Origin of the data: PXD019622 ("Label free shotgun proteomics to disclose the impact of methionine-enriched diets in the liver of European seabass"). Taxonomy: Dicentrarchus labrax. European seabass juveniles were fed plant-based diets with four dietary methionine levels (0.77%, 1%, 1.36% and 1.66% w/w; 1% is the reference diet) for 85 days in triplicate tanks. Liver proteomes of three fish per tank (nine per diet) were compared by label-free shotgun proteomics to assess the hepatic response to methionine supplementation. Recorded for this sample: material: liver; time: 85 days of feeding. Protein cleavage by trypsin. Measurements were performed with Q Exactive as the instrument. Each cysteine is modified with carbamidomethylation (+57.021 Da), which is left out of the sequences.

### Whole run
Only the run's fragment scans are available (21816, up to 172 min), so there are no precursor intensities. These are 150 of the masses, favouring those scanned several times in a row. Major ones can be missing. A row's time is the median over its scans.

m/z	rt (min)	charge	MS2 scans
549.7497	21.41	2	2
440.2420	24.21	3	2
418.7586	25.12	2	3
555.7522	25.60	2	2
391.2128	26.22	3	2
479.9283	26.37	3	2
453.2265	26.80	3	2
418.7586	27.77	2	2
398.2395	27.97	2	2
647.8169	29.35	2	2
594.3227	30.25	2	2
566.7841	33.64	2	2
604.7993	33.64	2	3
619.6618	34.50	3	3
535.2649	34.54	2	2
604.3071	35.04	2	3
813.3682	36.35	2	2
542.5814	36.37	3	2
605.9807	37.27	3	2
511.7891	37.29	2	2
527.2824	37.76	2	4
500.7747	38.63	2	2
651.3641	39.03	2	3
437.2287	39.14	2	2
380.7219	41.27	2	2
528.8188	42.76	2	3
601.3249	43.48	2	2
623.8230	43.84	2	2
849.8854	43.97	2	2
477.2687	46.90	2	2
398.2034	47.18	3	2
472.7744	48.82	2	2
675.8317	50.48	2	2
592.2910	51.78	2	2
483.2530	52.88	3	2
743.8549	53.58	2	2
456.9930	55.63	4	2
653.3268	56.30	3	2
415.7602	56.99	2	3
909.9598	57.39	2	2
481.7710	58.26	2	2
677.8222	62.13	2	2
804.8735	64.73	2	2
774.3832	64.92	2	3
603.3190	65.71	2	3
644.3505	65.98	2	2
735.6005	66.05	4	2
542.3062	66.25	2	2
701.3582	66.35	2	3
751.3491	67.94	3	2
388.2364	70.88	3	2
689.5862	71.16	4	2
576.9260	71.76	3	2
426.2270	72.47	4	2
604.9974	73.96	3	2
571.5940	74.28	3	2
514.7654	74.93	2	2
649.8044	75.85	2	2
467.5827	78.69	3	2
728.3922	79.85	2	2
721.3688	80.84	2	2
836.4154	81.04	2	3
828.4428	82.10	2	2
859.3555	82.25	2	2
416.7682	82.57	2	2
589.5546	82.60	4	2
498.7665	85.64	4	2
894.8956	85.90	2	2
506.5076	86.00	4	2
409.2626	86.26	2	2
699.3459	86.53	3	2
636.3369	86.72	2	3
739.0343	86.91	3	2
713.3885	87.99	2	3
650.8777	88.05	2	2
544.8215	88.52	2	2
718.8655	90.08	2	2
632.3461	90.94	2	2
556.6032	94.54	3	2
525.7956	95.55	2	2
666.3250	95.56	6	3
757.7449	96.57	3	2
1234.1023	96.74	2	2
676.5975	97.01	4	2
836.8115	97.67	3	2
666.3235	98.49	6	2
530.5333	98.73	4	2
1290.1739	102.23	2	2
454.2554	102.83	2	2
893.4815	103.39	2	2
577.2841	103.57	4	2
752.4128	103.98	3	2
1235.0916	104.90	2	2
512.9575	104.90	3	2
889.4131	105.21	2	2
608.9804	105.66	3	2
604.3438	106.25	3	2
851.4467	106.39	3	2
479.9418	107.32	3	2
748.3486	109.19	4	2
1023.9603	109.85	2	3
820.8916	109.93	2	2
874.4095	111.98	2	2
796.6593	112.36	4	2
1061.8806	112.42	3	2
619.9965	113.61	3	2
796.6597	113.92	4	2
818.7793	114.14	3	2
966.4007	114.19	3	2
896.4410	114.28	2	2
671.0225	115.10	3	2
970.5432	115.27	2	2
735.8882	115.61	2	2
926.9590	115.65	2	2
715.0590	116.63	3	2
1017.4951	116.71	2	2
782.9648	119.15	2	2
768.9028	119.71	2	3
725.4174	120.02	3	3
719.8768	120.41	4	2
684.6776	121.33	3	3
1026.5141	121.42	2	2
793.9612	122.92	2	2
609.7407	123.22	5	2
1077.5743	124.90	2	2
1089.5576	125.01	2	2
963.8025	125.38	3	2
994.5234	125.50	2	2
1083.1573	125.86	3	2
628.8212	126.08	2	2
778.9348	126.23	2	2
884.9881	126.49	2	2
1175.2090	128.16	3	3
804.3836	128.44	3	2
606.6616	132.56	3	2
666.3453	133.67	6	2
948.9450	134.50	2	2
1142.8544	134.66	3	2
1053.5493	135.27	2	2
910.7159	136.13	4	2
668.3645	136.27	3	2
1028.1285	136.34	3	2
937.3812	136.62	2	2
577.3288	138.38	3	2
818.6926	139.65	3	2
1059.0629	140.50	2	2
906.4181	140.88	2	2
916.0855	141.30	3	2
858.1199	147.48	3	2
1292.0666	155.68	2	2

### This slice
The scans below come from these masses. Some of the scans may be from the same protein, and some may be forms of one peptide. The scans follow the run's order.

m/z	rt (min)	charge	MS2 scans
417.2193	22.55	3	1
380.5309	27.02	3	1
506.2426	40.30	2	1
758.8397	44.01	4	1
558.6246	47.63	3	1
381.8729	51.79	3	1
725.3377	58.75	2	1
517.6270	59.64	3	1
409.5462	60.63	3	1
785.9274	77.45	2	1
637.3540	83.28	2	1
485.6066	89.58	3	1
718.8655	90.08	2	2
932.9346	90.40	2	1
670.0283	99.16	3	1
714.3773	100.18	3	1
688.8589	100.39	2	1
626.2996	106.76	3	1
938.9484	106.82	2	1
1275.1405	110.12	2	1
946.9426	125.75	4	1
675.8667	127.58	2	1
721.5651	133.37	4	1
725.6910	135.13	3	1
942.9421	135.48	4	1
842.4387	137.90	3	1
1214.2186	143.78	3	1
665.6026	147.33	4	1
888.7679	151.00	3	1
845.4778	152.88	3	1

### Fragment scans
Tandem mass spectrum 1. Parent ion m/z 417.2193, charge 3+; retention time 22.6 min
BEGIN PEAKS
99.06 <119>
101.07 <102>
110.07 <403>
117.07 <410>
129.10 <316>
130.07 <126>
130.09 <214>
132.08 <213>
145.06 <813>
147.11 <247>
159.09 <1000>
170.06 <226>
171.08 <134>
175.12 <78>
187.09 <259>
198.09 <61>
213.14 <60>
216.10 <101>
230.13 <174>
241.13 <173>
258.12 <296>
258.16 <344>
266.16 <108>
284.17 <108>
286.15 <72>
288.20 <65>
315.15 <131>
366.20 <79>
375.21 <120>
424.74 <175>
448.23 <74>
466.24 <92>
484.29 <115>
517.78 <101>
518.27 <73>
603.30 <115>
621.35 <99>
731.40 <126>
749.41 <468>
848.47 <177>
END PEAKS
Peak annotations: {"147.11": "y1", "284.17": "y2", "484.29": "y4", "621.35": "y5", "749.41": "y7", "375.21": "y7^2", "848.47": "y8", "424.74": "y8^2", "517.78": "y9^2", "145.06": "b2", "216.10": "b3", "129.10": "y1-H2O", "130.09": "y1-NH3", "266.16": "y2-H2O", "731.40": "y7-H2O", "366.20": "y7-H2O^2", "198.09": "b3-H2O", "117.07": "a2", "230.13": "internal AW-CO", "258.12": "internal AW", "258.16": "internal WV-CO", "286.15": "internal WV", "315.15": "internal GAW", "110.07": "imm. H", "159.09": "imm. W"}
Hits:
1. SGAWVGAHSLHK	0.99

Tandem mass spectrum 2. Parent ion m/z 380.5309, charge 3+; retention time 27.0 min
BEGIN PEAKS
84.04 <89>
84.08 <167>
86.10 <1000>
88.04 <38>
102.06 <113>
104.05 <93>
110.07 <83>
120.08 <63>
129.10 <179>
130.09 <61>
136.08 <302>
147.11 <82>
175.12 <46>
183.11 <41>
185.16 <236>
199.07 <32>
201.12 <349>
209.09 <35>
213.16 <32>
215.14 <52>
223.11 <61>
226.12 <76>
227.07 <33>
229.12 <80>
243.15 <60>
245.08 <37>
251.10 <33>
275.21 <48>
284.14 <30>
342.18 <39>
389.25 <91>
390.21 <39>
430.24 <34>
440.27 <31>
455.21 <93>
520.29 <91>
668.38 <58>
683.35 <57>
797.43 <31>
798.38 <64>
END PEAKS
Peak annotations: {"147.11": "y1", "275.21": "y2", "389.25": "y3", "520.29": "y4", "683.35": "y5", "342.18": "y5^2", "798.38": "y6", "213.16": "b2", "129.10": "y1-H2O", "130.09": "y1-NH3", "455.21": "y7-H2O^2", "185.16": "a2", "201.12": "internal VE-CO", "227.07": "internal ED-H2O", "229.12": "internal VE", "243.15": "internal NK", "245.08": "internal ED", "84.04": "imm. E-H2O", "84.08": "imm. K-NH3", "86.10": "imm. L/I", "88.04": "imm. D", "102.06": "imm. E", "104.05": "imm. M", "136.08": "imm. Y"}
Hits:
1. LVEDYMNKK	0.99

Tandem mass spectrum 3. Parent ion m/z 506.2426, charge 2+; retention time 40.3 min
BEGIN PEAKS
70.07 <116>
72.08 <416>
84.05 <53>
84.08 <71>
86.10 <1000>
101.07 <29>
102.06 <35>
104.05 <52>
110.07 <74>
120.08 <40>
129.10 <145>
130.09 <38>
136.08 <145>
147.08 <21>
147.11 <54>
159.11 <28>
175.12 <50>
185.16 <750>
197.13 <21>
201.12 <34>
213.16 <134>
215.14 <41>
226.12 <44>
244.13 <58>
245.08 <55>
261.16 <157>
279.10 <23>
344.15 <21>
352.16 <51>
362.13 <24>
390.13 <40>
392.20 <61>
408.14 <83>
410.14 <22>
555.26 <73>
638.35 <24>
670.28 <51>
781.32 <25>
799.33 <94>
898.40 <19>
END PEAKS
Relative to scan 2, the neutral mass is about 128.10 Da lighter. The peaks in common include scan 2's b2 and y1. Shifted by that mass: that scan's y3 to 261.16 (y2 here), y4 to 392.20 (y3 here), y5 to 555.26 (y4 here), y6 to 670.28 (y5 here).
Peak annotations: {"147.11": "y1", "261.16": "y2", "392.20": "y3", "555.26": "y4", "670.28": "y5", "799.33": "y6", "898.40": "y7", "213.16": "b2", "129.10": "y1-H2O", "130.09": "y1-NH3", "244.13": "y2-NH3", "781.32": "y6-H2O", "185.16": "a2", "245.08": "internal ED", "279.10": "internal DY", "344.15": "internal VED", "390.13": "internal EDY-H2O", "408.14": "internal EDY", "410.14": "internal DYM", "72.08": "imm. V", "84.05": "imm. E-H2O", "84.08": "imm. K-NH3", "86.10": "imm. L/I", "102.06": "imm. E", "104.05": "imm. M", "136.08": "imm. Y"}
Hits:
1. LVEDYMNK	0.99

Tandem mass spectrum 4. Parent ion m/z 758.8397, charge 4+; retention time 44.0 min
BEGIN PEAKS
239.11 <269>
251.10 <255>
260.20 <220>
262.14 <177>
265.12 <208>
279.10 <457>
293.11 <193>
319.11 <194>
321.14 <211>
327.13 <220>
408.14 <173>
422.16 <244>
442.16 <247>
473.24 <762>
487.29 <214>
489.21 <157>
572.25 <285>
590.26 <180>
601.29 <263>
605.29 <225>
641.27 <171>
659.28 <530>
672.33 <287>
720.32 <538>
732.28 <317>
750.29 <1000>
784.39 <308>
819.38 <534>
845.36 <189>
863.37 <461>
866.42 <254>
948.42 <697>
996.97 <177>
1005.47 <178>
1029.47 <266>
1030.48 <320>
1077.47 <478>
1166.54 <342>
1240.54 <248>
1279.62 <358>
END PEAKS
Peak annotations: {"262.14": "y2", "473.24": "y4", "601.29": "y6", "672.33": "y7", "866.42": "y9", "1029.47": "y10", "1166.54": "y11", "1279.62": "y12", "1005.47": "y20^2", "239.11": "b2", "489.21": "b4", "590.26": "b5", "750.29": "b6", "863.37": "b7", "996.97": "y20-NH3^2", "572.25": "b5-H2O", "732.28": "b6-H2O", "845.36": "b7-H2O", "251.10": "internal SY", "265.12": "internal YT", "319.11": "internal CGT", "327.13": "internal PND", "1030.48": "y10 iso1"}
Hits:
1. HTSYTCICGTGNNSSILHYGHAGAPNDK	0.99

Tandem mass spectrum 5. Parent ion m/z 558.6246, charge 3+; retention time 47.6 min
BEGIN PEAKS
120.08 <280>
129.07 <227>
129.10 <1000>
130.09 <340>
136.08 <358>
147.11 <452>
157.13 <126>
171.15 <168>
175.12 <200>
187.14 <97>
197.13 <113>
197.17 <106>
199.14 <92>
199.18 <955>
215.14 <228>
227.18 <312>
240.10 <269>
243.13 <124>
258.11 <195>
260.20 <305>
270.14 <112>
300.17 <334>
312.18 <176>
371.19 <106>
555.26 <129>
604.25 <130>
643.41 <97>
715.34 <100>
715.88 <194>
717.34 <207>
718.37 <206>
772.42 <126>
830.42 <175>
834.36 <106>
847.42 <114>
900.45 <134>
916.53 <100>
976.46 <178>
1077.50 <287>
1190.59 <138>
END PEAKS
Peak annotations: {"147.11": "y1", "718.37": "y6", "847.42": "y7", "976.46": "y8", "1077.50": "y9", "1190.59": "y10", "227.18": "b2", "129.10": "y1-H2O", "130.09": "y1-NH3", "715.34": "y12-H2O^2", "199.18": "a2", "371.19": "internal LEQ"}
Hits:
1. LLEQLTEEGQEKEK	0.99

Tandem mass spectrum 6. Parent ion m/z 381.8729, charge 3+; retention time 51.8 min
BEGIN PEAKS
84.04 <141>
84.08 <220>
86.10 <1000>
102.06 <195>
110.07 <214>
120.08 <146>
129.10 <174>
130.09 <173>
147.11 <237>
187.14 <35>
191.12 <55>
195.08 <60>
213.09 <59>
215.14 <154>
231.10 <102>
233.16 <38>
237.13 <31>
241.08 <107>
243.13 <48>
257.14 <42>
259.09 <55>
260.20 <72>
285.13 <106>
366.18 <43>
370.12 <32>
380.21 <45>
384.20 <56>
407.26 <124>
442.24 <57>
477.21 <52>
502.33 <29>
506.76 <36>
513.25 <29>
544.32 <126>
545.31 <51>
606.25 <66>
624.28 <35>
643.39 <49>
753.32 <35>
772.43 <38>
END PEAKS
Peak annotations: {"147.11": "y1", "260.20": "y2", "407.26": "y3", "544.32": "y4", "643.39": "y5", "772.43": "y6", "243.13": "b2", "129.10": "y1-H2O", "130.09": "y1-NH3", "442.24": "y7-H2O^2", "506.76": "y8-H2O^2", "215.14": "a2", "231.10": "internal EE-CO", "237.13": "internal VH", "241.08": "internal EE-H2O", "257.14": "internal HF-CO", "259.09": "internal EE", "285.13": "internal HF", "366.18": "internal EVH", "384.20": "internal VHF", "513.25": "internal EVHF", "84.04": "imm. E-H2O", "84.08": "imm. K-NH3", "86.10": "imm. L/I", "102.06": "imm. E", "110.07": "imm. H", "120.08": "imm. F"}
Hits:
1. LEEEVHFLK	0.99

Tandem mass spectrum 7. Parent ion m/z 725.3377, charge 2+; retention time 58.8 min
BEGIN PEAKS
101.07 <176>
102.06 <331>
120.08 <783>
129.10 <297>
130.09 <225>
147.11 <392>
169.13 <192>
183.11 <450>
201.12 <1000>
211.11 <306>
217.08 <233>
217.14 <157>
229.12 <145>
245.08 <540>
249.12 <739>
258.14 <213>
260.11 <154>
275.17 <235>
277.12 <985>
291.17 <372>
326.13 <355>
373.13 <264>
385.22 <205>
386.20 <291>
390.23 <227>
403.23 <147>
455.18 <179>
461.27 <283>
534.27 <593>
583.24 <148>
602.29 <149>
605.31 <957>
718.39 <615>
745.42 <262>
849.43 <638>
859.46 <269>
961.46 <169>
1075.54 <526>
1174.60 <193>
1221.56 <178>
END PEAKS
Peak annotations: {"147.11": "y1", "275.17": "y2", "403.23": "y3", "534.27": "y4", "605.31": "y5", "718.39": "y6", "849.43": "y7", "1221.56": "y10", "229.12": "b2", "129.10": "y1-H2O", "130.09": "y1-NH3", "258.14": "y2-NH3", "385.22": "y3-H2O", "386.20": "y3-NH3", "211.11": "b2-H2O", "326.13": "b3-H2O", "455.18": "b4-H2O", "583.24": "b5-H2O", "102.06": "a1", "201.12": "a2", "217.08": "internal DE-CO", "245.08": "internal DE", "260.11": "internal QM", "373.13": "internal DEQ", "101.07": "imm. Q"}
Hits:
1. EVDEQMLAMQQK	0.99
Looks chimeric with: FEVSENGNLAVSGK (2+, m/z 725.86): b2 277.12, y3 291.17, y4 390.23, y5 461.27, y8 745.42, y9 859.46, y11 1075.54, y12 1174.60

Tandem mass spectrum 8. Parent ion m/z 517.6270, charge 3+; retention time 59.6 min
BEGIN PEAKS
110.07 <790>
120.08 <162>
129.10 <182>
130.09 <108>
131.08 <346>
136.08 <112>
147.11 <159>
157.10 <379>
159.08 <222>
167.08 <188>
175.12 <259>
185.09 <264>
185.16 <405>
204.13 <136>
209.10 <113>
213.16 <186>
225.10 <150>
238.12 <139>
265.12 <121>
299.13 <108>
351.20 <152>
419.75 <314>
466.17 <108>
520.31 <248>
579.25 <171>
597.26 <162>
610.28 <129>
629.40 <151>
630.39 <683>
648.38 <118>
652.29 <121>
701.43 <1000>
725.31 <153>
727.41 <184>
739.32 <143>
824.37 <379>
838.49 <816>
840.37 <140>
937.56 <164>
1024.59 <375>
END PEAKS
Peak annotations: -
Hits: unassigned

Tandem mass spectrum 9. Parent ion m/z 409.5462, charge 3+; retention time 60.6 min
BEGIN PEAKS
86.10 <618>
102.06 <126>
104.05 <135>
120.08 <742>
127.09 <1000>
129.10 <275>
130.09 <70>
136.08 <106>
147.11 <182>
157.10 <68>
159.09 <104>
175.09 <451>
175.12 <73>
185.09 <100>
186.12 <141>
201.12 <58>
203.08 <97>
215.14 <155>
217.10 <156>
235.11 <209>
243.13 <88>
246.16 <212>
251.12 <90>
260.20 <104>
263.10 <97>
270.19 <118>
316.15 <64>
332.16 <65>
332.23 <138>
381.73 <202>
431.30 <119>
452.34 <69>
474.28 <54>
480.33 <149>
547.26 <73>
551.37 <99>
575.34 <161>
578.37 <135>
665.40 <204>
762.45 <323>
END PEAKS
Peak annotations: -
Hits: none found

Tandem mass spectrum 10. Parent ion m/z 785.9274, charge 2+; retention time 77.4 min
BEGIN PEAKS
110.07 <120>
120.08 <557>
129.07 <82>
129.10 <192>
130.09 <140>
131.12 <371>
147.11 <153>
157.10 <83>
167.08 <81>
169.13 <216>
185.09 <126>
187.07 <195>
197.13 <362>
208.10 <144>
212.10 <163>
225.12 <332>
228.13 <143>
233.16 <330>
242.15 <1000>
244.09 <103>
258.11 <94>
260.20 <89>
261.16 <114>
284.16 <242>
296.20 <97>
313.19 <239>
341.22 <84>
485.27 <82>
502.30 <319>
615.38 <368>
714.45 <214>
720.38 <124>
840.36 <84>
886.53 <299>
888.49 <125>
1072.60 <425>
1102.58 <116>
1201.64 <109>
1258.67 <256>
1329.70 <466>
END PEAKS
Peak annotations: {"147.11": "y1", "260.20": "y2", "502.30": "y4", "615.38": "y5", "714.45": "y6", "886.53": "y8", "1072.60": "y10", "1201.64": "y11", "1258.67": "y12", "1329.70": "y13", "242.15": "b2", "313.19": "b3", "129.10": "y1-H2O", "130.09": "y1-NH3", "485.27": "y4-NH3", "720.38": "y14-H2O^2", "225.12": "b2-NH3", "129.07": "internal AG", "187.07": "internal GE", "228.13": "internal LN", "244.09": "internal GEG", "258.11": "internal AGE"}
Hits:
1. IQAGEGETAVLNQLK	0.99

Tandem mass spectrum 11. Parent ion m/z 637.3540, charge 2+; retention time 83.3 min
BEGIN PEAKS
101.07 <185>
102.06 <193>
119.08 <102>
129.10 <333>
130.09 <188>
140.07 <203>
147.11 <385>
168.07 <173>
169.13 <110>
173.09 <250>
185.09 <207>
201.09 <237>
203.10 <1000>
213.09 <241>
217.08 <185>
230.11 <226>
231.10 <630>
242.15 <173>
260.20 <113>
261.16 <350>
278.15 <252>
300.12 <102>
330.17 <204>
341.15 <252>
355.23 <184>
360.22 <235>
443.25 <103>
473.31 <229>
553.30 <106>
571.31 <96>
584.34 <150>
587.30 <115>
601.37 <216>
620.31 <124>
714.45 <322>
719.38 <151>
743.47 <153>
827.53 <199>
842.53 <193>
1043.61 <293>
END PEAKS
Peak annotations: {"147.11": "y1", "261.16": "y2", "360.22": "y3", "473.31": "y4", "601.37": "y5", "714.45": "y6", "827.53": "y7", "1043.61": "y9", "231.10": "b2", "129.10": "y1-H2O", "130.09": "y1-NH3", "584.34": "y5-NH3", "213.09": "b2-H2O", "300.12": "b3-H2O", "203.10": "a2", "217.08": "internal ES", "242.15": "internal LQ", "330.17": "internal SEL", "355.23": "internal LLQ", "443.25": "internal SELL", "101.07": "imm. Q", "102.06": "imm. E"}
Hits:
1. TESELLQIVNK	0.99

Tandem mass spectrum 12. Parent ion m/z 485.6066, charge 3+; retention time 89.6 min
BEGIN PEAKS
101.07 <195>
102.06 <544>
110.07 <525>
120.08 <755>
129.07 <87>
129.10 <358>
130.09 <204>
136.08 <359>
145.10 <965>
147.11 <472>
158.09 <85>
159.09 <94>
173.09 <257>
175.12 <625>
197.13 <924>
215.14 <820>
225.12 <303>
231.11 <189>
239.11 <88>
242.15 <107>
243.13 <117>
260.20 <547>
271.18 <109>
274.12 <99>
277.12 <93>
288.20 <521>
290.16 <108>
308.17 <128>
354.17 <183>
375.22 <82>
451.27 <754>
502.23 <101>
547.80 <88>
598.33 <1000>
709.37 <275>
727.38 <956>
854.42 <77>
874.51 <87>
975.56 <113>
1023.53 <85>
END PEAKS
Peak annotations: {"147.11": "y1", "260.20": "y2", "375.22": "y3", "874.51": "y7", "975.56": "y8", "173.09": "b2", "854.42": "b8", "129.10": "y1-H2O", "130.09": "y1-NH3", "547.80": "y9-H2O^2", "145.10": "a2", "242.15": "internal AGL", "308.17": "internal GLH", "502.23": "internal CLLD", "110.07": "imm. H"}
Hits:
1. TAGLHTLCLLDIK	0.99

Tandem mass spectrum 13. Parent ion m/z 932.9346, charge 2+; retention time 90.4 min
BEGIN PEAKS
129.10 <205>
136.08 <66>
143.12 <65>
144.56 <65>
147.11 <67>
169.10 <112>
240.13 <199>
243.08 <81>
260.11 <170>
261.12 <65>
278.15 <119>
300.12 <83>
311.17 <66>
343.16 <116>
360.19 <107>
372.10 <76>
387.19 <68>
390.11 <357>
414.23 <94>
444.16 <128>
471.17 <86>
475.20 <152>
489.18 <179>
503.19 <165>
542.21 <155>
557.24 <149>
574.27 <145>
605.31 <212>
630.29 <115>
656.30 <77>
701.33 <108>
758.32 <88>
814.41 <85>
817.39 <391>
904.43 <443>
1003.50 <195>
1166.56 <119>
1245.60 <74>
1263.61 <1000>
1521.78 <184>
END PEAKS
Peak annotations: {"147.11": "y1", "605.31": "y5", "817.39": "y7", "904.43": "y8", "1003.50": "y9", "1166.56": "y10", "1263.61": "y11", "260.11": "b2", "489.18": "b5", "129.10": "y1-H2O", "387.19": "y3-H2O", "1245.60": "y11-H2O", "471.17": "b5-H2O", "261.12": "internal PY", "300.12": "internal SPD", "343.16": "internal GGDL", "360.19": "internal PYV", "390.11": "internal CGGD", "136.08": "imm. Y"}
Hits:
1. VCGGDLPYVSPDSLEEK	0.99

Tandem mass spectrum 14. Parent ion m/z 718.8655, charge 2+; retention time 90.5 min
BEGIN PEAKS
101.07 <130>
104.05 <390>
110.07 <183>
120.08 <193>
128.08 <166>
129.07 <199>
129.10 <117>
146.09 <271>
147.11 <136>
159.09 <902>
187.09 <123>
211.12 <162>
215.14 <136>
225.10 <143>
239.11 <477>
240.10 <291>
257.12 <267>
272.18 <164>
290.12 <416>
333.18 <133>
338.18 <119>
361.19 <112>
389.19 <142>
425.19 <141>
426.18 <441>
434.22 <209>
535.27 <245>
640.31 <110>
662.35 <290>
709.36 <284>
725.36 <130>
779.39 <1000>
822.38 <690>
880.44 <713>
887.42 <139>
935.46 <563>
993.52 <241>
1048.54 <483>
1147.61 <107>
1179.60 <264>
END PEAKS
Peak annotations: {"662.35": "y6", "822.38": "y7", "935.46": "y8", "1048.54": "y9", "1147.61": "y10", "290.12": "b3", "389.19": "b4", "361.19": "a4", "104.05": "imm. M"}
Hits:
1. TGMVLLCGEITSR	0.90
Looks chimeric with: QQWITPFTTGEK (2+, m/z 718.36): y1 147.11, b2 257.12, y3 333.18, y4 434.22, y5 535.27, y7 779.39, y8 880.44, y9 993.52, y10 1179.60

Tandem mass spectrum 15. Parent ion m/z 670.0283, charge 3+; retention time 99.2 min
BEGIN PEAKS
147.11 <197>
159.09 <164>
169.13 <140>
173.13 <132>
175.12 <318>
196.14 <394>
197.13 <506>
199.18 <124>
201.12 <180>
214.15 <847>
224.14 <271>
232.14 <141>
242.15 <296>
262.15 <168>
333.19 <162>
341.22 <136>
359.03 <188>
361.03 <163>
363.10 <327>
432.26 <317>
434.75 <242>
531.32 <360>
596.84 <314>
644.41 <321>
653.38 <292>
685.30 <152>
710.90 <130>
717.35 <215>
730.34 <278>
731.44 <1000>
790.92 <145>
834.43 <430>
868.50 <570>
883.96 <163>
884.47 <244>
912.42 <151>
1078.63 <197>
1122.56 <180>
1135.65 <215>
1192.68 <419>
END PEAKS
Peak annotations: {"175.12": "y1", "232.14": "y2", "333.19": "y3", "432.26": "y4", "531.32": "y5", "644.41": "y6", "731.44": "y7", "868.50": "y8", "434.75": "y8^2", "1078.63": "y10", "1135.65": "y11", "1192.68": "y12", "596.84": "y12^2", "653.38": "y13^2", "710.90": "y14^2", "790.92": "y15^2", "834.43": "y16^2", "883.96": "y17^2", "242.15": "b2", "341.22": "b3", "224.14": "b2-H2O", "685.30": "b6-H2O", "912.42": "b9-H2O", "1122.56": "b11-H2O", "214.15": "a2", "173.13": "internal SL-CO", "201.12": "internal SL", "363.10": "internal SCD", "884.47": "y17^2 iso1"}
Hits:
1. QLVSCDLGGPLHSLVVTGR	0.99

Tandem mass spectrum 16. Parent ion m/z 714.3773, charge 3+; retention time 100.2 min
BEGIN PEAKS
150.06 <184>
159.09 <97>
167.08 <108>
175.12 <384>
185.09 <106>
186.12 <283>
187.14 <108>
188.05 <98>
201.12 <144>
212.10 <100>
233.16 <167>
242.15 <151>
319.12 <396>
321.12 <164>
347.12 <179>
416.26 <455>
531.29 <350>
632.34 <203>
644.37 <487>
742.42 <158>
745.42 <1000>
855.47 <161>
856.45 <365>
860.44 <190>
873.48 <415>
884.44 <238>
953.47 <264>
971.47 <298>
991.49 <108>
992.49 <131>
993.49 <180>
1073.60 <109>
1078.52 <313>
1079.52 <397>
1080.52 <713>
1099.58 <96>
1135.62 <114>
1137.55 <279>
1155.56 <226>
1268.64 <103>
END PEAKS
Peak annotations: -
Hits: no peptide assigned

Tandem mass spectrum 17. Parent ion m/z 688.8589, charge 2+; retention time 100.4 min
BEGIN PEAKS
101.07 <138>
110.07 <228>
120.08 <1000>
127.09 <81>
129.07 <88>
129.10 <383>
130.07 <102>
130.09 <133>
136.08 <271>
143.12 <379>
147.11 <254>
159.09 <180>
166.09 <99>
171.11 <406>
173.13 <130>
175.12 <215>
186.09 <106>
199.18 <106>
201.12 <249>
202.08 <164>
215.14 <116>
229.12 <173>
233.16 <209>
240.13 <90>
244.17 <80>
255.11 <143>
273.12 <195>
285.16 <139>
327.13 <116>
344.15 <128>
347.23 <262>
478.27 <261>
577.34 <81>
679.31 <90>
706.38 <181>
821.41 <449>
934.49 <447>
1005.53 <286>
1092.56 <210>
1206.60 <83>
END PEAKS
Peak annotations: {"147.11": "y1", "347.23": "y3", "478.27": "y4", "577.34": "y5", "706.38": "y6", "821.41": "y7", "934.49": "y8", "1005.53": "y9", "1092.56": "y10", "1206.60": "y11", "171.11": "b2", "285.16": "b3", "129.10": "y1-H2O", "130.09": "y1-NH3", "143.12": "a2", "173.13": "internal SL-CO", "186.09": "internal AN", "201.12": "internal SL", "202.08": "internal NS", "229.12": "internal LD", "255.11": "internal ANS-H2O", "273.12": "internal ANS", "344.15": "internal DEV"}
Hits:
1. VANSALDEVMSLK	0.99

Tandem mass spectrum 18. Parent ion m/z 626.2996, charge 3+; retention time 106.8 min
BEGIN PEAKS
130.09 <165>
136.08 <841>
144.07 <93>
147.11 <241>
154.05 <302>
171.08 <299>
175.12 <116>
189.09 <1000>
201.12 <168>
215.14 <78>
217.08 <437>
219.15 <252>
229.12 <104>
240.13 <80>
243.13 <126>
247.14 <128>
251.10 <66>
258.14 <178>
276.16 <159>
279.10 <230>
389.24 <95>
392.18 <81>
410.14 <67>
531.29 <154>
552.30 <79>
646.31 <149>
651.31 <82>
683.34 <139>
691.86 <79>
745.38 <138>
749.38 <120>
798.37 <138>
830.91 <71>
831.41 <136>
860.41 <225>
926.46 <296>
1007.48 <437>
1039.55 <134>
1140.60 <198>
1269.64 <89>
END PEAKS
Peak annotations: {"147.11": "y1", "276.16": "y2", "389.24": "y3", "552.30": "y4", "683.34": "y5", "798.37": "y6", "926.46": "y7", "1039.55": "y8", "1140.60": "y9", "1269.64": "y10", "691.86": "y11^2", "749.38": "y12^2", "830.91": "y13^2", "217.08": "b2", "130.09": "y1-NH3", "258.14": "y2-H2O", "189.09": "a2", "201.12": "internal DL-CO", "215.14": "internal TI", "229.12": "internal DL", "243.13": "internal LE", "251.10": "internal YD-CO", "279.10": "internal YD", "392.18": "internal YDL", "410.14": "internal DMY", "136.08": "imm. Y", "831.41": "y13^2 iso1"}
Hits:
1. SEYDLETIKDMYLEK	0.99

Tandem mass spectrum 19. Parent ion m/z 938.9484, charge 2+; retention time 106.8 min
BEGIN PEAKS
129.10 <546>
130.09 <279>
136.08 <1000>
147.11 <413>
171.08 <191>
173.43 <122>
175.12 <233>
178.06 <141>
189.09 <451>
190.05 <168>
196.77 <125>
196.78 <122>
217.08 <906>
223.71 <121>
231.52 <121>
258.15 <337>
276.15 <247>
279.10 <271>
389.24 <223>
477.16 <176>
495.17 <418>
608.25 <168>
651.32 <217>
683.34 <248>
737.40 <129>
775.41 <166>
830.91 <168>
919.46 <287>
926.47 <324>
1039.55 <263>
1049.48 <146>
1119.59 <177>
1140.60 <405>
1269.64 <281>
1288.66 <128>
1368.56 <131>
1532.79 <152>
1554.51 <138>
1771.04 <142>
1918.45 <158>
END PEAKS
The same neutral mass as scan 18, in a different charge state and at about the same time. The peaks in common include scan 18's y2, y3, y5, y7, y8, y9, y10 and y13^2.
Peak annotations: {"147.11": "y1", "276.15": "y2", "389.24": "y3", "683.34": "y5", "926.47": "y7", "1039.55": "y8", "1140.60": "y9", "1269.64": "y10", "830.91": "y13^2", "217.08": "b2", "495.17": "b4", "608.25": "b5", "129.10": "y1-H2O", "130.09": "y1-NH3", "258.15": "y2-H2O", "477.16": "b4-H2O", "189.09": "a2", "279.10": "internal YD", "136.08": "imm. Y"}
Hits:
1. SEYDLETIKDMYLEK	0.99

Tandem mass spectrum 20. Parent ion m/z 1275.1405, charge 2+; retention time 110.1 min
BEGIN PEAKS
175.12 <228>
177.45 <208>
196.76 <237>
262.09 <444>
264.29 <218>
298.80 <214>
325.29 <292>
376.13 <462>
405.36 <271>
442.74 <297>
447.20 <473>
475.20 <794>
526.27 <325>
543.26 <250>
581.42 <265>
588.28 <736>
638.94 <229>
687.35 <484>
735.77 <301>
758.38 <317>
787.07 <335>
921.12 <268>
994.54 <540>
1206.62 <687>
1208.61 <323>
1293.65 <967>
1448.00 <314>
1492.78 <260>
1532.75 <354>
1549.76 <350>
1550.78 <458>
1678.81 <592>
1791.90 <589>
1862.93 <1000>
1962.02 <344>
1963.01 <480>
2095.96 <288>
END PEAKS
Peak annotations: {"175.12": "y1", "526.27": "y4", "994.54": "y9", "1206.62": "y11", "1293.65": "y12", "1549.76": "y14", "1678.81": "y15", "1791.90": "y16", "1862.93": "y17", "1962.02": "y18", "262.09": "b2", "376.13": "b3", "475.20": "b4", "588.28": "b5", "687.35": "b6", "758.38": "b7", "1532.75": "y14-NH3", "447.20": "a4", "1963.01": "y18 iso1"}
Hits:
1. TCNVLVALEQQSPDIAQGVHVDR	0.99

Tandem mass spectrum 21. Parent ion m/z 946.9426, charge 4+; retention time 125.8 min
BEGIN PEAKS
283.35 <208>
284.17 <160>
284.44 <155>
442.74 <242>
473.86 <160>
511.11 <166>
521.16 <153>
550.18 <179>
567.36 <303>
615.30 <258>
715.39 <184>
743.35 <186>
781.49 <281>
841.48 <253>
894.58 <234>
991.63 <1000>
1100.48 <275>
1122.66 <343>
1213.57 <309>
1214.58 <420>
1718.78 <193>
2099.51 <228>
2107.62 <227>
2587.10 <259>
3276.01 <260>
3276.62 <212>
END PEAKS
Peak annotations: {"284.17": "y2", "567.36": "y5", "781.49": "y7", "894.58": "y8", "991.63": "y9", "1122.66": "y10", "615.30": "b5", "743.35": "b7", "1100.48": "b11", "1213.57": "b12", "1214.58": "b12 iso1"}
Hits:
1. KEEDIGAGDQGLM[+15.9949]FGYATDETEECMPLTIVLAHK	0.75
2. KEEDIGAGDQGLMFGYATDETEECM[+15.9949]PLTIVLAHK	0.15
Too few site-determining ions to place the modification firmly.

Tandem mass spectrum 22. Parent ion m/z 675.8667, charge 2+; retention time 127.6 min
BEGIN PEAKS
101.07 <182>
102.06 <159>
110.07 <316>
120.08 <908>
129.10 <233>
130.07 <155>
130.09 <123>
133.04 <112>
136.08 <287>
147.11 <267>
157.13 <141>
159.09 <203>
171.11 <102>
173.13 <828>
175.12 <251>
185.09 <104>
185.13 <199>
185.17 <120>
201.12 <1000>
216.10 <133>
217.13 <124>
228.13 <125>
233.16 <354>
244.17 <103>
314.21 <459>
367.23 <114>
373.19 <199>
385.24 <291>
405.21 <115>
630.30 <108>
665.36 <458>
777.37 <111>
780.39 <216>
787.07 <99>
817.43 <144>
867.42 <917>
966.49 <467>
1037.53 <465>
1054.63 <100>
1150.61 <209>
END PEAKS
Peak annotations: {"175.12": "y1", "405.21": "y3", "665.36": "y5", "780.39": "y6", "867.42": "y7", "966.49": "y8", "1037.53": "y9", "1150.61": "y10", "201.12": "b2", "314.21": "b3", "385.24": "b4", "367.23": "b4-H2O", "173.13": "a2", "157.13": "internal LA-CO", "171.11": "internal AV", "185.13": "internal LA", "102.06": "imm. E", "120.08": "imm. F"}
Hits:
1. SLLAVSDLFTER	0.99

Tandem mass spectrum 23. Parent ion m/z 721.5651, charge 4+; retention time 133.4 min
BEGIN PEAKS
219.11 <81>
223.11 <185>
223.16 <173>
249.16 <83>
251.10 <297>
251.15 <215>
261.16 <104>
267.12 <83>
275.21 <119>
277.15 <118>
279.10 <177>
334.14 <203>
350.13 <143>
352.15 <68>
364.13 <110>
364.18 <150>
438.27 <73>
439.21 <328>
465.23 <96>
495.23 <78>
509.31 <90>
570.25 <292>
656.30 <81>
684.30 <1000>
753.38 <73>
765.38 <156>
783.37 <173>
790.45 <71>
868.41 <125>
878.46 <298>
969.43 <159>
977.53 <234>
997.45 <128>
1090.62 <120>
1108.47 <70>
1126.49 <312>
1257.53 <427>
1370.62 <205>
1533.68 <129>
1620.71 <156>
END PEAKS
Peak annotations: {"275.21": "y2", "438.27": "y3", "509.31": "y4", "753.38": "y6", "868.41": "y7", "997.45": "y8", "1126.49": "y9", "1257.53": "y10", "1370.62": "y11", "1533.68": "y12", "1620.71": "y13", "251.15": "b2", "439.21": "b4", "570.25": "b5", "684.30": "b6", "783.37": "b7", "969.43": "b9", "1108.47": "y9-H2O", "364.18": "b3-H2O", "334.14": "b6-NH3^2", "223.16": "a2", "656.30": "a6", "223.11": "internal SY-CO", "249.16": "internal YL-CO", "251.10": "internal SY", "277.15": "internal YL", "279.10": "internal DY", "350.13": "internal ADY", "495.23": "internal MSYL"}
Hits:
1. HIMGMNVADYMSYLMEEDEDAYKK	0.99

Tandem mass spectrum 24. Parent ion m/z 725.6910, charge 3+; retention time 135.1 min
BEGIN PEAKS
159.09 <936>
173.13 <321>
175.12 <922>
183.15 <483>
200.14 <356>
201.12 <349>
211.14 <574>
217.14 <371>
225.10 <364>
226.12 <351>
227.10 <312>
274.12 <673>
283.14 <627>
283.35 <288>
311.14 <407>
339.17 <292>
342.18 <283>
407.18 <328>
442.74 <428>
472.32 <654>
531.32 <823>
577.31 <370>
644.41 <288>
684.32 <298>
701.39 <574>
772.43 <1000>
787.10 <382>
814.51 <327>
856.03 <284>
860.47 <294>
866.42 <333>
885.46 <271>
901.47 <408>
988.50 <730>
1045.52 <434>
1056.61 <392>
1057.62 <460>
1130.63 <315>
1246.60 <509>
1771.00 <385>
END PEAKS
Peak annotations: {"175.12": "y1", "472.32": "y4", "701.39": "y6", "772.43": "y7", "901.47": "y8", "988.50": "y9", "1045.52": "y10", "1246.60": "y12", "274.12": "b2"}
Hits:
1. LCVFYFVNSGSEANDLALR	0.99
Looks chimeric with: ESTVTPSNLWGGQGLLGVSIR (3+, m/z 724.39): y5 531.32, y6 644.41, y8 814.51, y11 1056.61

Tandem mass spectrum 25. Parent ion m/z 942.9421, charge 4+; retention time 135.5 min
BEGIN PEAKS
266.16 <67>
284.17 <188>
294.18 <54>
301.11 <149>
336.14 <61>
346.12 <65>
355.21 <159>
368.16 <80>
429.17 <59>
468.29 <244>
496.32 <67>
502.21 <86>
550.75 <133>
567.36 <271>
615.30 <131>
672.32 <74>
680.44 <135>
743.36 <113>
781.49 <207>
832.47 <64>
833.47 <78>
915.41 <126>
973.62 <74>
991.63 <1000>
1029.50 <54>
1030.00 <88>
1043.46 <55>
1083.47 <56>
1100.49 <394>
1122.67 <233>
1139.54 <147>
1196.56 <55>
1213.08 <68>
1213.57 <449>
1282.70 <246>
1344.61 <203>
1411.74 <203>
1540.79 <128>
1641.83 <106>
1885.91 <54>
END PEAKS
Peak annotations: {"284.17": "y2", "355.21": "y3", "468.29": "y4", "567.36": "y5", "680.44": "y6", "781.49": "y7", "991.63": "y9", "496.32": "y9^2", "1122.67": "y10", "1282.70": "y11", "1411.74": "y12", "1540.79": "y13", "1641.83": "y14", "1885.91": "y16", "1029.50": "y18^2", "1139.54": "y20^2", "1213.08": "y21^2", "502.21": "b4", "615.30": "b5", "672.32": "b6", "743.36": "b7", "915.41": "b9", "1043.46": "b10", "1100.49": "b11", "550.75": "b11^2", "1213.57": "b12", "1344.61": "b13", "266.16": "y2-H2O", "973.62": "y9-H2O", "301.11": "internal GDQ", "336.14": "internal MFG", "346.12": "internal TDE", "368.16": "internal FGY", "1030.00": "y18^2 iso1"}
Hits:
1. KEEDIGAGDQGLMFGYATDETEECMPLTIVLAHK	0.99

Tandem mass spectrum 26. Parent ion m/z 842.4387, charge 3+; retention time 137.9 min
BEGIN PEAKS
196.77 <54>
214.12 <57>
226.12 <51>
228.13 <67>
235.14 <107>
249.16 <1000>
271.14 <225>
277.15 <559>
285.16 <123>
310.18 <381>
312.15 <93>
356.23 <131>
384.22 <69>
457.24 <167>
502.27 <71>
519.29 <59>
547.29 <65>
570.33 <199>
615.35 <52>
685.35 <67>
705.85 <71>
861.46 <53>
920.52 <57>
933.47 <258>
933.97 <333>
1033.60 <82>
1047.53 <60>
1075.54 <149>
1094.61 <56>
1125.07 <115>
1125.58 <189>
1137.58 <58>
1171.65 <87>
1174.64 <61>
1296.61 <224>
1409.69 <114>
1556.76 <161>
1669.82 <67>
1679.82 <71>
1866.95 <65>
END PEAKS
Peak annotations: {"310.18": "y2", "457.24": "y3", "570.33": "y4", "685.35": "y5", "933.47": "y15^2", "1075.54": "y18^2", "1125.07": "y19^2", "277.15": "b2", "547.29": "b5", "249.16": "a2", "519.29": "a5", "228.13": "internal NL", "271.14": "internal VGN", "285.16": "internal GNL", "312.15": "internal PVD", "384.22": "internal VGNL", "933.97": "y15^2 iso1", "1125.58": "y19^2 iso1"}
Hits:
1. IYVGNLPVDVQERDIEDLFYK	0.90

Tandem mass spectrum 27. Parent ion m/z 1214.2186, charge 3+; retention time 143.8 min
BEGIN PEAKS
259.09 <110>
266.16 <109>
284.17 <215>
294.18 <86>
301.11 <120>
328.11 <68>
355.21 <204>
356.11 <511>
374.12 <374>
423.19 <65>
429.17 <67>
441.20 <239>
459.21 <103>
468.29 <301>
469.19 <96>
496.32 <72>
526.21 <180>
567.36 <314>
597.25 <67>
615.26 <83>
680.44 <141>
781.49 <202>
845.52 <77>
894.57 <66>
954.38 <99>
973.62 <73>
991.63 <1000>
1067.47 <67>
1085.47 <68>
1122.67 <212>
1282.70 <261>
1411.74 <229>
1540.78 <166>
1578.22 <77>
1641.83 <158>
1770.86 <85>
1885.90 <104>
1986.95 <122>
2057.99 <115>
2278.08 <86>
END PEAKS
Against scan 25, this peptide measures about 128.11 Da lighter. Recurring here: that scan's y9, y9^2, y10, y11, y12, y13, y14 and y16. Shifted by that mass: that scan's b4 to 374.12 (b3 here), b7 to 615.26 (b6 here), b12 to 1085.47 (b11 here).
Peak annotations: {"284.17": "y2", "355.21": "y3", "468.29": "y4", "567.36": "y5", "680.44": "y6", "781.49": "y7", "894.57": "y8", "991.63": "y9", "496.32": "y9^2", "1122.67": "y10", "1282.70": "y11", "1411.74": "y12", "1540.78": "y13", "1641.83": "y14", "1770.86": "y15", "1885.90": "y16", "1986.95": "y17", "2057.99": "y18", "2278.08": "y20", "259.09": "b2", "374.12": "b3", "615.26": "b6", "1085.47": "b11", "266.16": "y2-H2O", "973.62": "y9-H2O", "356.11": "b3-H2O", "469.19": "b4-H2O", "526.21": "b5-H2O", "597.25": "b6-H2O", "954.38": "b10-H2O", "1067.47": "b11-H2O", "301.11": "internal GDQ"}
Hits:
1. EEDIGAGDQGLMFGYATDETEECMPLTIVLAHK	0.99

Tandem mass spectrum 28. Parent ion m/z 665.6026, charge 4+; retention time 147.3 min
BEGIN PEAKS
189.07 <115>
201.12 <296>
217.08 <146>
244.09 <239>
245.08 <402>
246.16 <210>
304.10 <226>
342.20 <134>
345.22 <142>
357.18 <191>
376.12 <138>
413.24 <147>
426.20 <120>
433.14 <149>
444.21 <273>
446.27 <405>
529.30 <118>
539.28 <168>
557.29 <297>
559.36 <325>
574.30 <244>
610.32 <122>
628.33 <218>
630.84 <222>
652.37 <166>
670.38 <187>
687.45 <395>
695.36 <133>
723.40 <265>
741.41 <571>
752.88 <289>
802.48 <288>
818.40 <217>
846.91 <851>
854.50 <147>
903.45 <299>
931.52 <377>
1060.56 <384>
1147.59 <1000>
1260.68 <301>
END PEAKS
Peak annotations: {"246.16": "y2", "345.22": "y3", "446.27": "y4", "559.36": "y5", "687.45": "y6", "802.48": "y7", "931.52": "y8", "1060.56": "y9", "1147.59": "y10", "574.30": "y10^2", "1260.68": "y11", "630.84": "y11^2", "695.36": "y12^2", "752.88": "y13^2", "818.40": "y14^2", "846.91": "y15^2", "903.45": "y16^2", "201.12": "b2", "444.21": "b4", "557.29": "b5", "670.38": "b6", "741.41": "b7", "854.50": "b8", "426.20": "b4-H2O", "539.28": "b5-H2O", "652.37": "b6-H2O", "723.40": "b7-H2O", "529.30": "a5", "189.07": "internal GM", "217.08": "internal SE", "244.09": "internal QD", "245.08": "internal DE", "304.10": "internal GMD", "342.20": "internal DII", "357.18": "internal LQD", "376.12": "internal MDE", "413.24": "internal DIIA", "433.14": "internal GMDE"}
Hits:
1. SLQDIIAILGMDELSEEDKLTVAR	0.99

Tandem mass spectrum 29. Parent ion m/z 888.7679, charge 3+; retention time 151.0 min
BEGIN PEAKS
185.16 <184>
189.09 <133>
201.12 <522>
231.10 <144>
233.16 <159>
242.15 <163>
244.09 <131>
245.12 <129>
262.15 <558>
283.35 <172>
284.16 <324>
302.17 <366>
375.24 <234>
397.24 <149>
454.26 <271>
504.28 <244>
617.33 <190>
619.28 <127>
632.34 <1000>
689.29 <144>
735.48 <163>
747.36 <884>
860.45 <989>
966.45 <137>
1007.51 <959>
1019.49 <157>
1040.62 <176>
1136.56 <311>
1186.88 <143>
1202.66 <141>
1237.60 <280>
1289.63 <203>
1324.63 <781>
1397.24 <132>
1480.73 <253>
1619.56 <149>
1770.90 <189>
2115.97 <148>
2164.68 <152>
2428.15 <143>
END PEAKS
Peak annotations: {"262.15": "y2", "375.24": "y3", "504.28": "y4", "632.34": "y5", "747.36": "y6", "860.45": "y7", "1007.51": "y8", "1136.56": "y9", "1237.60": "y10", "1324.63": "y11", "1480.73": "y13", "201.12": "b2", "302.17": "b3", "966.45": "b9", "245.12": "y2-NH3", "284.16": "b3-H2O", "397.24": "b4-H2O", "454.26": "b5-H2O", "617.33": "b6-H2O", "1019.49": "b10-H2O", "189.09": "internal ST", "231.10": "internal TE", "244.09": "internal DQ"}
Hits:
1. SLTLGYMAEAFGVSTEFIDQELSR	0.99

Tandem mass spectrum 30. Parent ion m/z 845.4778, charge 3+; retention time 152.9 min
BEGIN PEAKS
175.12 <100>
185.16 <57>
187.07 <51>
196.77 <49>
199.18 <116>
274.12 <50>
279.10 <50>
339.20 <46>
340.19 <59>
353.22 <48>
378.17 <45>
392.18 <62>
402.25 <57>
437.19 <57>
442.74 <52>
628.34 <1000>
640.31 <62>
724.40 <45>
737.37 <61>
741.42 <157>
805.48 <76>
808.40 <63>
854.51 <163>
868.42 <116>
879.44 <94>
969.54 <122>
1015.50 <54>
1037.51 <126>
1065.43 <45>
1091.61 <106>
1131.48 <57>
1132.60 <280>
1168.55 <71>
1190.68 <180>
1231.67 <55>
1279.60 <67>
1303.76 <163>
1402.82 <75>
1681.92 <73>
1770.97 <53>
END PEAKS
Peak annotations: {"175.12": "y1", "402.25": "y3", "628.34": "y5", "741.42": "y6", "854.51": "y7", "969.54": "y8", "1132.60": "y9", "1231.67": "y10", "353.22": "b3", "805.48": "b7", "1091.61": "b11", "1190.68": "b12", "1303.76": "b13", "1402.82": "b14", "724.40": "y6-NH3", "279.10": "internal YD", "340.19": "internal LPE", "378.17": "internal VYD", "392.18": "internal YDL"}
Hits:
1. [-17.0265]-QKLPELLTAGGVLVYDLLPELNR	0.99

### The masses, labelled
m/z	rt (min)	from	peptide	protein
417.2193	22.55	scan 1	SGAWVGAHSLHK	Peptidase S1 domain-containing protein (A0A8P4PWG6)
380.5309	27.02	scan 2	LVEDYMNKK	S-(hydroxymethyl)glutathione dehydrogenase (A0A8C4IBH8)
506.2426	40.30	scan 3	LVEDYMNK	S-(hydroxymethyl)glutathione dehydrogenase (A0A8C4IBH8)
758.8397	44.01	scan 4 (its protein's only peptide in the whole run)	HTSYTCICGTGNNSSILHYGHAGAPNDK	Xaa-Pro dipeptidase (A0A8P4GGI4) (rests on one peptide)
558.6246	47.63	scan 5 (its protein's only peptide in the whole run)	LLEQLTEEGQEKEK	gripap1 (rests on one peptide)
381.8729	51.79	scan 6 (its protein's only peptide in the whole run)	LEEEVHFLK	C-type lectin domain-containing protein (A0A8C4DX03) (rests on one peptide)
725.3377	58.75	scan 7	EVDEQMLAMQQK	TUB
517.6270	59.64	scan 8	no label	-
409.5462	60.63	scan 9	no label	-
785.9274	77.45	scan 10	IQAGEGETAVLNQLK	eea1
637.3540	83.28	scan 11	TESELLQIVNK	mat1a
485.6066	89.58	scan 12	TAGLHTLCLLDIK	dph5
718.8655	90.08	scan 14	TGMVLLCGEITSR	mat1a
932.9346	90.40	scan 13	VCGGDLPYVSPDSLEEK	atl3
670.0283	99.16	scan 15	QLVSCDLGGPLHSLVVTGR	dph5
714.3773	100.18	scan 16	no label	-
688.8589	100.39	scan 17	VANSALDEVMSLK	arhgef1
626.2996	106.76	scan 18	SEYDLETIKDMYLEK	anxa13
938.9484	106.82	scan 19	SEYDLETIKDMYLEK	anxa13
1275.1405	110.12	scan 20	TCNVLVALEQQSPDIAQGVHVDR	mat1a
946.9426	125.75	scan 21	KEEDIGAGDQGLM[+15.9949]FGYATDETEECMPLTIVLAHK (site uncertain)	mat1a
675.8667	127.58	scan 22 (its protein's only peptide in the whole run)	SLLAVSDLFTER	htt (rests on one peptide)
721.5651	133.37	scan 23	HIMGMNVADYMSYLMEEDEDAYKK	rpl5a
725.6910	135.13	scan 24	LCVFYFVNSGSEANDLALR	phykpl
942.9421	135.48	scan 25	KEEDIGAGDQGLMFGYATDETEECMPLTIVLAHK	mat1a
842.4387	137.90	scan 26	IYVGNLPVDVQERDIEDLFYK	srsf9
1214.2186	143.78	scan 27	EEDIGAGDQGLMFGYATDETEECMPLTIVLAHK	mat1a
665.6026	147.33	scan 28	SLQDIIAILGMDELSEEDKLTVAR	ATP synthase subunit beta (A0A8C4HFH1)
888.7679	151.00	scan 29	SLTLGYMAEAFGVSTEFIDQELSR	psmd6
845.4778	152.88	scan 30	[-17.0265]-QKLPELLTAGGVLVYDLLPELNR	naglu

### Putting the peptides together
- Scans 2 and 3: 2 peptides of S-(hydroxymethyl)glutathione dehydrogenase (A0A8C4IBH8). These scans cover residues 376-384 of its 419 residues.
- Scans 11, 14, 20, 21, 25 and 27: 5 peptides of S-adenosylmethionine synthase (mat1a, A0A8C4D990). These scans cover residues 54-66, 95-151 and 333-343 of its 387 residues.
- Scans 12 and 15: 2 peptides of diphthine methyl ester synthase (dph5, A0A8P4FZE2). These scans cover residues 154-166 and 239-257 of its 288 residues.